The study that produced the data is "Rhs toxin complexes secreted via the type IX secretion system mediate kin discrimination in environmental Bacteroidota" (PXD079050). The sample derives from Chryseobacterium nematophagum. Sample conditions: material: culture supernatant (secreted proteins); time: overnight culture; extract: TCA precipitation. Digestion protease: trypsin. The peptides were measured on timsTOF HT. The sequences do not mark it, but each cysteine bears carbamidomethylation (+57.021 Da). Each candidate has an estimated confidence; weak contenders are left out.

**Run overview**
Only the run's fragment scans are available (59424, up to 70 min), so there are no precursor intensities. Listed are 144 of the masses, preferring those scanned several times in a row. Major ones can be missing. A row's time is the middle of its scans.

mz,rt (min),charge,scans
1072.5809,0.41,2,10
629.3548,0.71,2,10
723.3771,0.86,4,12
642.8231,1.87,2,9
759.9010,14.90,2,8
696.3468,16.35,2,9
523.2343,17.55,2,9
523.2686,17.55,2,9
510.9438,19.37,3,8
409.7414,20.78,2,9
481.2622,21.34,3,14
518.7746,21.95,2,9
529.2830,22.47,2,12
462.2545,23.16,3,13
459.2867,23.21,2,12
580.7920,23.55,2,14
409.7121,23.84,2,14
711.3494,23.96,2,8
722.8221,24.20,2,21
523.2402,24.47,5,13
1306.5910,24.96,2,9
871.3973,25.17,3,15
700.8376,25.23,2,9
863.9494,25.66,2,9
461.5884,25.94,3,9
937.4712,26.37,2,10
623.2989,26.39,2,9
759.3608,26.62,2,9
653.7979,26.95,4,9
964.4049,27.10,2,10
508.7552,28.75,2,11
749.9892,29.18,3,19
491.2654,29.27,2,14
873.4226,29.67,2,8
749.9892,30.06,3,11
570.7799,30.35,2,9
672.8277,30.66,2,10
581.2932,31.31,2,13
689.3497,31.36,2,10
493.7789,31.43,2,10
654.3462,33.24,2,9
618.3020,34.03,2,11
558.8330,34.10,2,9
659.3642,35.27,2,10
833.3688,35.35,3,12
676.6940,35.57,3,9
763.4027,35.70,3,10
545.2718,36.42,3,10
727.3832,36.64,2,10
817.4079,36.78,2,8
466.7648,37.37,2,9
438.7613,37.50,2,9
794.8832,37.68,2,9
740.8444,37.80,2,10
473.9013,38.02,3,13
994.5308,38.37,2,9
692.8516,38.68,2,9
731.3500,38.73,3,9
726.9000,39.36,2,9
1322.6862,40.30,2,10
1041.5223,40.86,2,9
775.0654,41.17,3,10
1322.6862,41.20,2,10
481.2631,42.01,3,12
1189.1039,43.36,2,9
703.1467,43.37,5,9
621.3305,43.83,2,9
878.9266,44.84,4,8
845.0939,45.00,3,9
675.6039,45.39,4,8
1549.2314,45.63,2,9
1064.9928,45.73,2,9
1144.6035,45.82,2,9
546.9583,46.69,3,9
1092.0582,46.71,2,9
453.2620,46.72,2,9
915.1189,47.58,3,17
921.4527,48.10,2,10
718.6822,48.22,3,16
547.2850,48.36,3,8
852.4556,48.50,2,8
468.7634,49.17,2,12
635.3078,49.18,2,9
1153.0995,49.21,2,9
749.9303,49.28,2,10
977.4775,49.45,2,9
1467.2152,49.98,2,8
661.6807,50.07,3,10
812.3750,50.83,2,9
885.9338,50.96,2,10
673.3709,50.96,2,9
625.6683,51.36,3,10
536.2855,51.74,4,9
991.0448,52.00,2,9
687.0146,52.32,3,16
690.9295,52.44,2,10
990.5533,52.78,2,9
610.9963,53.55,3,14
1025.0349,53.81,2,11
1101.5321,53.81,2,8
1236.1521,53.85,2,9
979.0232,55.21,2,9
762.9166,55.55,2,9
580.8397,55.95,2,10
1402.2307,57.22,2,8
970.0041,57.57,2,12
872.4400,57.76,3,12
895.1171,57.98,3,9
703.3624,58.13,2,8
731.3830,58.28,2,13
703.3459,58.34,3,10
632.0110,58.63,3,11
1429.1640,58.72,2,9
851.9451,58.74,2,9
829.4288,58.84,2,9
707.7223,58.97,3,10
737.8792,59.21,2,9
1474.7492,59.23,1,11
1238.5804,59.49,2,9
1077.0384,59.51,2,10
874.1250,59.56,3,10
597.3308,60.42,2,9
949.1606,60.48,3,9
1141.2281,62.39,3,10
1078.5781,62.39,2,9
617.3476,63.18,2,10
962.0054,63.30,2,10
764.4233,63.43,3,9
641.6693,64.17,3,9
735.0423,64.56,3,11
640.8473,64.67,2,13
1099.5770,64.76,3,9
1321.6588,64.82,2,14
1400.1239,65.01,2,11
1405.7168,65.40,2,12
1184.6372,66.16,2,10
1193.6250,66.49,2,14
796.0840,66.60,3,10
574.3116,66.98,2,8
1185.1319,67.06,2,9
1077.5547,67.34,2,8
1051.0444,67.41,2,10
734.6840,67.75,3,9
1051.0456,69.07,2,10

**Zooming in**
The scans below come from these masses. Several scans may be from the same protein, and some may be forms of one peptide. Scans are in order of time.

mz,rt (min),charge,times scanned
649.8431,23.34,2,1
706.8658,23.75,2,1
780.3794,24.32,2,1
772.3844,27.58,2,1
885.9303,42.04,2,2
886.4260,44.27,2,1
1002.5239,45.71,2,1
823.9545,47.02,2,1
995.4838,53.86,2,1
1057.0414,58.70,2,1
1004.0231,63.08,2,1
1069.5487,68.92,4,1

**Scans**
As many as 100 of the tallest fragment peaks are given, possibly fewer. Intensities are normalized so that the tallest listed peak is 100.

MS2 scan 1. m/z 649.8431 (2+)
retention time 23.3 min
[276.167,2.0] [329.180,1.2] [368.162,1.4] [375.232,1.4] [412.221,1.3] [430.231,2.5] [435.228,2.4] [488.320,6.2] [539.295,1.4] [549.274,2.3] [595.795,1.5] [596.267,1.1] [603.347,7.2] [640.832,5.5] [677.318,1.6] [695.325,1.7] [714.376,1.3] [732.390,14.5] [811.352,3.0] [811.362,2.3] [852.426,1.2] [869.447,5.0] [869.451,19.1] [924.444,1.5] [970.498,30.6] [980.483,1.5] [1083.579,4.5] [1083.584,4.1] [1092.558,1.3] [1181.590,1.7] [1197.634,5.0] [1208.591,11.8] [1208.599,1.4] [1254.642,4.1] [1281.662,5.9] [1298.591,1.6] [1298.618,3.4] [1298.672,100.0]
Peaks accounted for:
y(2): 276.167
y(3): 375.232
y(4): 488.320
y(5): 603.347
y(6): 732.390
y(7): 869.447
y(7)^2: 435.228
y(8): 970.498
y(9): 1083.579
y(10): 1197.634
b(3): 329.180
b(4): 430.231
b(7): 811.362
b(8): 924.444
y(6)-H2O: 714.376
y(7)-NH3: 852.426
b(4)-H2O: 412.221
b(5)-H2O: 549.274
precursor-H2O^2: 640.832
precursor: 1298.672
Best hit: TNITHEDIVTR
Conf.: very strong
Not ruled out: -

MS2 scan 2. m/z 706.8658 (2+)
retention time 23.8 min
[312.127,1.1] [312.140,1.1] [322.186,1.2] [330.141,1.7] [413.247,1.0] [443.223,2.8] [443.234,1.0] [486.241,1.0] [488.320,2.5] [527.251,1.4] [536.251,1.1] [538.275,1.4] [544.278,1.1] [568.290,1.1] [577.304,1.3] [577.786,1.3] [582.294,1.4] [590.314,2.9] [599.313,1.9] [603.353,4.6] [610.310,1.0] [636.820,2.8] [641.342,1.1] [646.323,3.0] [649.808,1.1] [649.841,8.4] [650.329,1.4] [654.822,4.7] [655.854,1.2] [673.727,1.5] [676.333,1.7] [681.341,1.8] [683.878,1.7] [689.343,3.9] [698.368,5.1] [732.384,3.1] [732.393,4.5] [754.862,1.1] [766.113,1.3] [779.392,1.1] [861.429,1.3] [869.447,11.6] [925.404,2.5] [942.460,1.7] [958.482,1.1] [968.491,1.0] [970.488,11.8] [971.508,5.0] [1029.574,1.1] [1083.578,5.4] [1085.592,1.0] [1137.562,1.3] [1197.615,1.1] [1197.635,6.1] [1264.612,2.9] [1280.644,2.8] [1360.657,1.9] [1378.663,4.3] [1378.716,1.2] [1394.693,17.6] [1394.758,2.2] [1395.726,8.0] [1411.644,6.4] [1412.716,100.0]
Compared with scan 1, this peptide measures about 114.05 Da heavier. The peaks in common include scan 1's y(4), y(5), y(6), y(7), y(8), y(9) and y(10). Moved by the same mass: scan 1's b(3) to 443.223 (b(4) here), b(4) to 544.278 (b(5) here), b(7) to 925.404 (b(8) here).
Peaks accounted for:
y(4): 488.320
y(5): 603.353
y(6): 732.393
y(7): 869.447
y(8): 970.488
y(9): 1083.578
y(10): 1197.615
y(10)^2: 599.313
y(11)^2: 649.841
b(3): 330.141
b(4): 443.223
b(5): 544.278
b(6): 681.341
b(8): 925.404
b(10): 1137.562
y(10)-H2O^2: 590.314
y(11)-H2O: 1280.644
b(3)-H2O: 312.127
b(5)-NH3: 527.251
precursor: 1412.716
Best hit: NTNITHEDIVTR
Conf.: very strong
Not ruled out: -

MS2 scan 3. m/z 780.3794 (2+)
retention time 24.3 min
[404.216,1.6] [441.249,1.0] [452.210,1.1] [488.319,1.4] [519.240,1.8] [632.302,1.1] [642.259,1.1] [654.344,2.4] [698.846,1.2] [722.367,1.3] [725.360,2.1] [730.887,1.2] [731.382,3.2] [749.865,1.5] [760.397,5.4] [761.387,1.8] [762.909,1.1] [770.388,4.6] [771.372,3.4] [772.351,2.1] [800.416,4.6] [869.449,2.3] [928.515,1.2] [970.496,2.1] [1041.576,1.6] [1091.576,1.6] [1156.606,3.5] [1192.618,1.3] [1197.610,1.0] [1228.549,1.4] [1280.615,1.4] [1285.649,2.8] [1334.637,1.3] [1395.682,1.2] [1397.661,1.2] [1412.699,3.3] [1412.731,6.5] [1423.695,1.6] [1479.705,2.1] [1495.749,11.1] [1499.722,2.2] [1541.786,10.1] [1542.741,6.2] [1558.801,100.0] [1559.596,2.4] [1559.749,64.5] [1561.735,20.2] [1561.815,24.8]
Relative to scan 2, this peptide measures about 147.03 Da heavier. Shared peaks include scan 2's y(4), y(7), y(8) and y(10).
Peaks accounted for:
y(4): 488.319
y(7): 869.449
y(8): 970.496
y(10): 1197.610
y(12): 1412.699
y(12)-NH3: 1395.682
precursor-H2O^2: 771.372
precursor: 1559.749
Best hit: M[+15.9949]NTNITHEDIVTR
Conf.: strong
Not ruled out: -

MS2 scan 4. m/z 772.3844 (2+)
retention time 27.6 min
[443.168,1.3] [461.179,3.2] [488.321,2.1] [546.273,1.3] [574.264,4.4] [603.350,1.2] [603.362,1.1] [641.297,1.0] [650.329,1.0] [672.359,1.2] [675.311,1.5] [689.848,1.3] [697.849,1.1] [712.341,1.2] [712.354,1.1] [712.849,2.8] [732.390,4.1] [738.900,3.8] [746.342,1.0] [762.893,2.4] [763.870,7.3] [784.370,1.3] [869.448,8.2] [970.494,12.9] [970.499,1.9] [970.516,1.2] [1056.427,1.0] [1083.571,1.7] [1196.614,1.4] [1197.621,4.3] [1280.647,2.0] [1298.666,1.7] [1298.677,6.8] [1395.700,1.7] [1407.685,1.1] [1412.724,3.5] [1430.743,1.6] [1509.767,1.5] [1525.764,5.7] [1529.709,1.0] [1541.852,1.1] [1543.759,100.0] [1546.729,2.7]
Against scan 3, this peptide measures about 15.99 Da lighter. Recurring here: that scan's y(4), y(7), y(8), y(10) and y(12).
Peaks accounted for:
y(4): 488.321
y(5): 603.350
y(6): 732.390
y(7): 869.448
y(8): 970.494
y(9): 1083.571
y(10): 1197.621
y(11): 1298.666
y(12): 1412.724
b(4): 461.179
b(5): 574.264
b(6): 675.311
b(9): 1056.427
y(11)-H2O: 1280.647
y(12)-NH3: 1395.700
y(12)-H2O^2: 697.849
b(4)-H2O: 443.168
a(5): 546.273
precursor-NH3^2: 763.870
precursor: 1543.759
Best hit: MNTNITHEDIVTR
Conf.: very strong
Not ruled out: -

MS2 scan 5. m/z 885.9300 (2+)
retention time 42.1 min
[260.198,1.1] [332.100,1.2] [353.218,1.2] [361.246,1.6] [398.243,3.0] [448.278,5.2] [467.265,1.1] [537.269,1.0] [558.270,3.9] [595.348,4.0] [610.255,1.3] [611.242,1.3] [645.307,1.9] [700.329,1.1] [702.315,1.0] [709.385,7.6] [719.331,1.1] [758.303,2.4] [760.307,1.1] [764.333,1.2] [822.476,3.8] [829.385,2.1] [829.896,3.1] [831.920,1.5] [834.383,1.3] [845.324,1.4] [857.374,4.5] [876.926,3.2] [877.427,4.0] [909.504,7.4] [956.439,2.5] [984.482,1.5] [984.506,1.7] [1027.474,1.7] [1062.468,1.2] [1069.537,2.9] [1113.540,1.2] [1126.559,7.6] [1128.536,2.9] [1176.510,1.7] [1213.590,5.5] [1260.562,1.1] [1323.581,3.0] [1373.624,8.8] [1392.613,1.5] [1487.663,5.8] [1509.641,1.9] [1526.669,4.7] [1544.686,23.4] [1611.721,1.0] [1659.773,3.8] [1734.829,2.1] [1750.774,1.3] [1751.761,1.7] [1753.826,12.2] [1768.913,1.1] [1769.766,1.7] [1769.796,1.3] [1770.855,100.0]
Peaks accounted for:
y(2): 260.198
y(3): 361.246
y(4): 448.278
y(5): 595.348
y(6): 709.385
y(7): 822.476
y(8): 909.504
y(9): 1069.537
y(10): 1126.559
y(11): 1213.590
y(12): 1373.624
y(13): 1487.663
y(14): 1544.686
y(15)^2: 829.385
b(4): 398.243
b(5): 558.270
b(6): 645.307
b(7): 702.315
b(10): 1062.468
b(11): 1176.510
b(12): 1323.581
y(14)-H2O: 1526.669
y(14)-NH3^2: 764.333
b(8)-NH3: 845.324
b(13)-H2O: 1392.613
precursor-H2O^2: 876.926
precursor-NH3^2: 877.427
precursor: 1770.855
GNC internal: 332.100
Best hit: LLGNCSGCSLNFSTLK
Conf.: very strong
Not ruled out: -
Likely also present: ASYTSMTAVVFSDDM[+15.9949]K [z=2] - y(6) 758.303, y(7) 857.374, y(8) 956.439, y(9) 1027.474

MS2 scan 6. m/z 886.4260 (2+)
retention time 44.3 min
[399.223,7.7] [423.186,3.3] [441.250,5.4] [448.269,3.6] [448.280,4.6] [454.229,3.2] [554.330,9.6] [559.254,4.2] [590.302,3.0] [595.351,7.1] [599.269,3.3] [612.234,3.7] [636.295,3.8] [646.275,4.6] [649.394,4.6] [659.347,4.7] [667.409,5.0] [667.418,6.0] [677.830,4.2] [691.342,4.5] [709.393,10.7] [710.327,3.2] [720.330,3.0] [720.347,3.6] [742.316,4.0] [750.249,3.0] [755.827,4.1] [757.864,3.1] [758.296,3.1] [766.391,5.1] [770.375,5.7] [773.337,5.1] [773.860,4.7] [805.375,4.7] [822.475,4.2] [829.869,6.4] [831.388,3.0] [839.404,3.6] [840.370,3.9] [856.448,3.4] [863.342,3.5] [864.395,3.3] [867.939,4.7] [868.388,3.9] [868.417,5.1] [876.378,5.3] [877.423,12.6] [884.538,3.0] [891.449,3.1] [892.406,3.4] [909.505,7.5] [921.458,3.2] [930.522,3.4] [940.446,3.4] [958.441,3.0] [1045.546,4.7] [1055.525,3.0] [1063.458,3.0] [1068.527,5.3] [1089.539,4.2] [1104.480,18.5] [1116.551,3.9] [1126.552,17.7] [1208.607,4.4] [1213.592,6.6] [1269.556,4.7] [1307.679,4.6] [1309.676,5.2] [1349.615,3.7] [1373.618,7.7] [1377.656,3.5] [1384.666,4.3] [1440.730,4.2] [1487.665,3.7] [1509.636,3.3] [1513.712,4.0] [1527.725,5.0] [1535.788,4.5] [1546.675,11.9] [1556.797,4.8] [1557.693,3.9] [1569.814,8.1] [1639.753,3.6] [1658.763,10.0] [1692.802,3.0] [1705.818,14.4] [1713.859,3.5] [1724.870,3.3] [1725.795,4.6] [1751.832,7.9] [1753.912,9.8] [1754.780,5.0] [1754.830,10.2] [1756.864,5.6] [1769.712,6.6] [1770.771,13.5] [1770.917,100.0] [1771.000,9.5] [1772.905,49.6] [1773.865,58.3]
Compared with scan 5, the neutral mass is about 0.99 Da heavier. Recurring here: that scan's y(4), y(5), y(6), y(7), y(8), y(10), y(11) and y(12). Moved by the same mass, divided by the ion's charge: that scan's b(5) to 559.254, b(10) to 1063.458, y(15)^2 to 829.869.
Peaks accounted for:
y(4): 448.280
y(5): 595.351
y(6): 709.393
y(7): 822.475
y(8): 909.505
y(10): 1126.552
y(11): 1213.592
y(12): 1373.618
y(14)^2: 773.337
y(15): 1658.763
y(15)^2: 829.869
b(4): 399.223
b(5): 559.254
b(6): 646.275
b(8): 863.342
b(10): 1063.458
precursor-H2O^2: 877.423
Best hit: LLGN[+0.9840]CSGCSLNFSTLK
Conf.: strong
Not ruled out: -

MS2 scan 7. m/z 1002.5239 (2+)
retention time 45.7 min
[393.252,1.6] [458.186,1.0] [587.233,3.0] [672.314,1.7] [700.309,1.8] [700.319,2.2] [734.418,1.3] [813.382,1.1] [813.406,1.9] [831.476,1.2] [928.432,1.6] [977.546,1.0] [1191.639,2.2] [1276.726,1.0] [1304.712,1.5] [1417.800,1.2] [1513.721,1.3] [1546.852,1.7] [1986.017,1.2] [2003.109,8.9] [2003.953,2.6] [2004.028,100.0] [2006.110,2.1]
Peaks accounted for:
y(3): 393.252
y(6): 734.418
y(8): 977.546
y(10): 1191.639
y(11): 1304.712
y(12): 1417.800
y(13): 1546.852
b(5): 458.186
b(6): 587.233
b(7): 700.319
b(8): 813.406
b(9): 928.432
precursor: 2004.028
Best hit: DGGDIELIDVKDNQVFVK
Conf.: strong
Not ruled out: -

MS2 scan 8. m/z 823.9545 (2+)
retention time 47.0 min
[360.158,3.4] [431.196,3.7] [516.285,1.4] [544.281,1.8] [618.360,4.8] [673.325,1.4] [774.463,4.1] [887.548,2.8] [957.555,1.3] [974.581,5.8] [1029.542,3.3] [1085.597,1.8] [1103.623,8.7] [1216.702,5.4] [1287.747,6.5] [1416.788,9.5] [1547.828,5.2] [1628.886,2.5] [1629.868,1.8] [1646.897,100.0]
Peaks accounted for:
y(5): 618.360
y(6): 774.463
y(7): 887.548
y(8): 974.581
y(9): 1103.623
y(10): 1216.702
y(11): 1287.747
y(12): 1416.788
y(13): 1547.828
b(3): 360.158
b(4): 431.196
b(5): 544.281
b(6): 673.325
b(9): 1029.542
y(8)-NH3: 957.555
a(5): 516.285
precursor: 1646.897
Best hit: VMEALESIRPFLNK
Conf.: very strong
Not ruled out: -

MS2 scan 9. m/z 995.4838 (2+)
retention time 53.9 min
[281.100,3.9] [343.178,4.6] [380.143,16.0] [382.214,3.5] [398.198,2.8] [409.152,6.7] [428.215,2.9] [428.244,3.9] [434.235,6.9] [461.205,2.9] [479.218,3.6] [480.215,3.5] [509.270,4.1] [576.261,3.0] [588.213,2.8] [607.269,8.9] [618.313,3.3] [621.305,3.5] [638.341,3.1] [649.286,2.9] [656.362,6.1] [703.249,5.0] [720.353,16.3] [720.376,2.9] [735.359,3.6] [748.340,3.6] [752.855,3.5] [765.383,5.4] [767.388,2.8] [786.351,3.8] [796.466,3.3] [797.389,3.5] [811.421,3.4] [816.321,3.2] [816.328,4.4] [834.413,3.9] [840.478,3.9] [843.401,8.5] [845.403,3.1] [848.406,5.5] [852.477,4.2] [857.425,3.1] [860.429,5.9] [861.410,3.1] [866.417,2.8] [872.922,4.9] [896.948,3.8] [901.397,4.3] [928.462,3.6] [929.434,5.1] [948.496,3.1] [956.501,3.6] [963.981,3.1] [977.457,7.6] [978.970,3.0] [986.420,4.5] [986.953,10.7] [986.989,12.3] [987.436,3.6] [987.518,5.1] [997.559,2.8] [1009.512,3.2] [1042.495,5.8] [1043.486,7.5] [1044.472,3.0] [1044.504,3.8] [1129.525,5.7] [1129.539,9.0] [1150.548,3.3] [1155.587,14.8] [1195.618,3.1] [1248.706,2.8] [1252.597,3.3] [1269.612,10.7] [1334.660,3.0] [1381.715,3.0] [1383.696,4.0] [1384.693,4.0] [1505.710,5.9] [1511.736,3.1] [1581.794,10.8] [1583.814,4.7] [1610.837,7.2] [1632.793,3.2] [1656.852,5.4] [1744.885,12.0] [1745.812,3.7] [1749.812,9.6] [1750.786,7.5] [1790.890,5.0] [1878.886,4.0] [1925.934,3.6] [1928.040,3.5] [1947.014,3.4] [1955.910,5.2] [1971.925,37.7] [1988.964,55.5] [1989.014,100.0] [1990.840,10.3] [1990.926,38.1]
Peaks accounted for:
y(9): 1129.525
y(13): 1581.794
y(14): 1744.885
y(14)^2: 872.922
b(3): 409.152
b(6): 748.340
b(7): 861.410
y(15)-H2O^2: 929.434
b(7)-H2O: 843.401
precursor-NH3^2: 986.953
Best hit: NMYPLEIPEQNGFFYK
Conf.: strong
Not ruled out: -
Likely also present: TDYVQLNLNYQQQFSK [z=2] - b(3) 380.143, y(4) 509.270, b(5) 607.269, b(6) 720.353, y(6) 765.383, y(8) 1042.495, y(10) 1269.612

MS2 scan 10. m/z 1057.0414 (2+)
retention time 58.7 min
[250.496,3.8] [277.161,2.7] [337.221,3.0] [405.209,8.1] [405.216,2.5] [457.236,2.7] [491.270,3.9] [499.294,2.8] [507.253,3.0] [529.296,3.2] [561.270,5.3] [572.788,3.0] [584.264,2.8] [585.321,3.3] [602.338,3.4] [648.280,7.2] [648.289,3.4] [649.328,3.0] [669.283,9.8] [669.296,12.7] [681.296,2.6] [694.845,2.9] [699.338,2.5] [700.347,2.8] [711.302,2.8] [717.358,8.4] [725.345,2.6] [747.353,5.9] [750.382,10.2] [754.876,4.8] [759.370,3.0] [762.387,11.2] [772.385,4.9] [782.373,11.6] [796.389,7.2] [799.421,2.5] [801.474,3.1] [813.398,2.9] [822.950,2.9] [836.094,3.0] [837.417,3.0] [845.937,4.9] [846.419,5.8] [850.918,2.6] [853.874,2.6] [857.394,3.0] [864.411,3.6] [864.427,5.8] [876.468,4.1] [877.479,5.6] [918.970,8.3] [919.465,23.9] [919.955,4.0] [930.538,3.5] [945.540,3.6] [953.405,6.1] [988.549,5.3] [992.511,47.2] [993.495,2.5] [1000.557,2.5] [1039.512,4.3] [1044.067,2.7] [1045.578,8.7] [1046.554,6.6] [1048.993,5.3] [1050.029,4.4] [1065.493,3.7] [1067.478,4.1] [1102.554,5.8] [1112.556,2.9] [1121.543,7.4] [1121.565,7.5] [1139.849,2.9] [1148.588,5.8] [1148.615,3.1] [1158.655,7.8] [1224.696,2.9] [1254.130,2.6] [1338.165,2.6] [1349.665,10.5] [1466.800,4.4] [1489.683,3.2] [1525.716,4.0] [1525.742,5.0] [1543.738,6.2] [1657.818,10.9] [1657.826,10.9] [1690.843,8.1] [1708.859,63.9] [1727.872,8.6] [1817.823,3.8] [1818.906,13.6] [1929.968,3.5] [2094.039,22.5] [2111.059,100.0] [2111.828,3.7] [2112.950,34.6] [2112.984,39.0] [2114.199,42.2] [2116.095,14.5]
Peaks accounted for:
y(5): 669.296
y(6): 782.373
y(8): 992.511
y(10): 1148.615
y(15): 1708.859
y(16)^2: 918.970
b(3): 405.216
b(5): 649.328
b(6): 750.382
b(7): 864.427
b(10): 1121.565
y(15)-H2O: 1690.843
y(15)-H2O^2: 845.937
y(16)-H2O: 1818.906
b(7)-H2O: 846.419
PFTNT internal: 561.270
PIIFM internal: 602.338
Best hit: IYQPFTNTGVPIIFMDEK
Conf.: very strong
Not ruled out: -
Likely also present: M[+15.9949]SNVYDNILGLIGNTPM[+15.9949]VK [z=2] - y(7) 762.387, b(8) 953.405, y(9) 988.549, y(10) 1045.578, y(11) 1158.655

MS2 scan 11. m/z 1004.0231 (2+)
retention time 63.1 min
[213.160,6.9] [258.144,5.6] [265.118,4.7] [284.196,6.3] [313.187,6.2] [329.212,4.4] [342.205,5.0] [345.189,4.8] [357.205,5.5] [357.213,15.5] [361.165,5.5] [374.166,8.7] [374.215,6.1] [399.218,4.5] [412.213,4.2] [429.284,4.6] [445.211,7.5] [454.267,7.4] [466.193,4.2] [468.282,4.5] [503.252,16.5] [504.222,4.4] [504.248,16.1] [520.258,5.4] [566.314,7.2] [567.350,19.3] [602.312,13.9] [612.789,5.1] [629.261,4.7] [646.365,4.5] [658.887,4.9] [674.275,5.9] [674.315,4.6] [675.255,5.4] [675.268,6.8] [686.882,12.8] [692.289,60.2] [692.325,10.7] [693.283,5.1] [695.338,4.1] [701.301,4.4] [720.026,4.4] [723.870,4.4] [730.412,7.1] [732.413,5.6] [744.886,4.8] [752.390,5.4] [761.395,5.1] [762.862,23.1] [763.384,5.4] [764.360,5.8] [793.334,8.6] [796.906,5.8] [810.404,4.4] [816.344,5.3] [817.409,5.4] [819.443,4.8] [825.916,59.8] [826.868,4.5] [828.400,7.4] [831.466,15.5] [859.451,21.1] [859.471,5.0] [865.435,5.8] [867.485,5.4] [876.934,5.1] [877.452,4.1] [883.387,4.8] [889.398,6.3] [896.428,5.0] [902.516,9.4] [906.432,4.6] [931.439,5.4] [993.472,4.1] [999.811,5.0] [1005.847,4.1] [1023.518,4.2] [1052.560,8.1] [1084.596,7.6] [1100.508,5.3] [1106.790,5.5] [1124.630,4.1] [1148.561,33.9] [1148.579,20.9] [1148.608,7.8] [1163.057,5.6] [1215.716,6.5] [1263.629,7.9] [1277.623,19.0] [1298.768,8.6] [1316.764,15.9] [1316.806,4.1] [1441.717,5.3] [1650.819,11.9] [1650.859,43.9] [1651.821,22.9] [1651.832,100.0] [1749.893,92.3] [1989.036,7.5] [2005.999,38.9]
Peaks accounted for:
y(4): 566.314
y(9): 1148.579
y(10): 1277.623
y(13): 1650.819
y(13)^2: 825.916
y(14): 1749.893
b(3): 258.144
b(4): 357.213
b(5): 454.267
b(6): 567.350
b(7): 730.412
b(8): 859.451
b(13): 1441.717
y(13)-NH3^2: 817.409
a(8): 831.466
PIYE internal: 503.252
y(13) M+1: 1651.821
Best hit: SGIVPIYEPNLEEMFLR
Conf.: strong
Not ruled out: -

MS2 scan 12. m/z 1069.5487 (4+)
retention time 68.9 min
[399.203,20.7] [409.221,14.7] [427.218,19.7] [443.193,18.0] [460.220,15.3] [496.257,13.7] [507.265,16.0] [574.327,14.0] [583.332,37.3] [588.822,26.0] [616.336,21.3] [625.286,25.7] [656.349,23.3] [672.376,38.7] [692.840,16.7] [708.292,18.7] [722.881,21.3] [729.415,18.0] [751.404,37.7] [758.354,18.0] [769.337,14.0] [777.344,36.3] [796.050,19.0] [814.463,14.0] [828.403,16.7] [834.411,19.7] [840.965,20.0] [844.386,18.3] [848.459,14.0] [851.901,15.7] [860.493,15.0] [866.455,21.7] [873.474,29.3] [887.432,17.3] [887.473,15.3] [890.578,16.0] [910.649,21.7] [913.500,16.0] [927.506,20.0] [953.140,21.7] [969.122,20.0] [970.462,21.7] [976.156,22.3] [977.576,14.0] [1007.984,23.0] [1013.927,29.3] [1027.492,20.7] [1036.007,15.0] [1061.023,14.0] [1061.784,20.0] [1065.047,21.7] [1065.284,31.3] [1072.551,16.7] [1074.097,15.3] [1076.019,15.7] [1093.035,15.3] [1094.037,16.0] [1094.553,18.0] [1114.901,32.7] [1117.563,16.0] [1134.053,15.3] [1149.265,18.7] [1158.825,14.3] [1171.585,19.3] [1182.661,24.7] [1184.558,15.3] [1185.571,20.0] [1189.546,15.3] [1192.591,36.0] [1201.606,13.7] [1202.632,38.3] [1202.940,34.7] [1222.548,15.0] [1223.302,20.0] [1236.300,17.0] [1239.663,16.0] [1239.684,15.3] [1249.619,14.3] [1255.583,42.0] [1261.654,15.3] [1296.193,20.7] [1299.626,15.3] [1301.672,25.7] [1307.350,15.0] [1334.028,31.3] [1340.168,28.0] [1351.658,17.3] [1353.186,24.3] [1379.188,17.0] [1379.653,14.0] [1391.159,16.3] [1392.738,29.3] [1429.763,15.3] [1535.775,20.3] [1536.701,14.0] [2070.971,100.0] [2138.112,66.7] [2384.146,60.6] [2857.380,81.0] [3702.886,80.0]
Peaks accounted for:
y(10)^2: 588.822
y(18): 2070.971
y(18)^2: 1036.007
y(21): 2384.146
y(21)^2: 1192.591
y(23)^2: 1299.626
y(26): 2857.380
y(26)^3: 953.140
y(32)^3: 1149.265
y(35): 3702.886
b(4): 460.220
b(6): 672.376
b(9): 887.473
y(18)-NH3^2: 1027.492
b(4)-NH3: 443.193
b(13)-H2O: 1301.672
precursor-H2O^4: 1065.047
precursor-NH3^4: 1065.284
Best hit: MNITIVGTGYVGLVTGTTLAELGNSVYCVDIDEKKVEGMK
Conf.: strong
Not ruled out: -

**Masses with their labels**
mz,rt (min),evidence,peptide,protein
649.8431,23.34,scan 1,TNITHEDIVTR,NifU family protein (A0A3M7TFJ0)
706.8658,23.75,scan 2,NTNITHEDIVTR,NifU family protein (A0A3M7TFJ0)
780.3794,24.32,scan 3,M[+15.9949]NTNITHEDIVTR,NifU family protein (A0A3M7TFJ0)
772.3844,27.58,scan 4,MNTNITHEDIVTR,NifU family protein (A0A3M7TFJ0)
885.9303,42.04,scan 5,LLGNCSGCSLNFSTLK,NifU family protein (A0A3M7TFJ0)
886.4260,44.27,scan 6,LLGN[+0.9840]CSGCSLNFSTLK,NifU family protein (A0A3M7TFJ0)
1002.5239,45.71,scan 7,DGGDIELIDVKDNQVFVK,NifU family protein (A0A3M7TFJ0)
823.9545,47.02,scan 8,VMEALESIRPFLNK,NifU family protein (A0A3M7TFJ0)
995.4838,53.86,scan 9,NMYPLEIPEQNGFFYK,UDP-glucose 6-dehydrogenase (A0A3M7LG54)
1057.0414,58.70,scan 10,IYQPFTNTGVPIIFMDEK,UDP-glucose 6-dehydrogenase (A0A3M7LG54)
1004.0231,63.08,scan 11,SGIVPIYEPNLEEMFLR,UDP-glucose 6-dehydrogenase (A0A3M7LG54)
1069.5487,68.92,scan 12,MNITIVGTGYVGLVTGTTLAELGNSVYCVDIDEKKVEGMK,UDP-glucose 6-dehydrogenase (A0A3M7LG54)

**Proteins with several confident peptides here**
- Scans 1, 2, 3, 4, 5, 6, 7 and 8: 6 peptides of NifU family protein (D1631_07335, A0A3M7TFJ0). These scans cover residues 1-61 of its 82 residues.
- Scans 9, 10, 11 and 12: 4 peptides of UDP-glucose 6-dehydrogenase (D1632_03575, A0A3M7LG54). These scans cover residues 1-57, 182-199 and 413-428 of its 437 residues.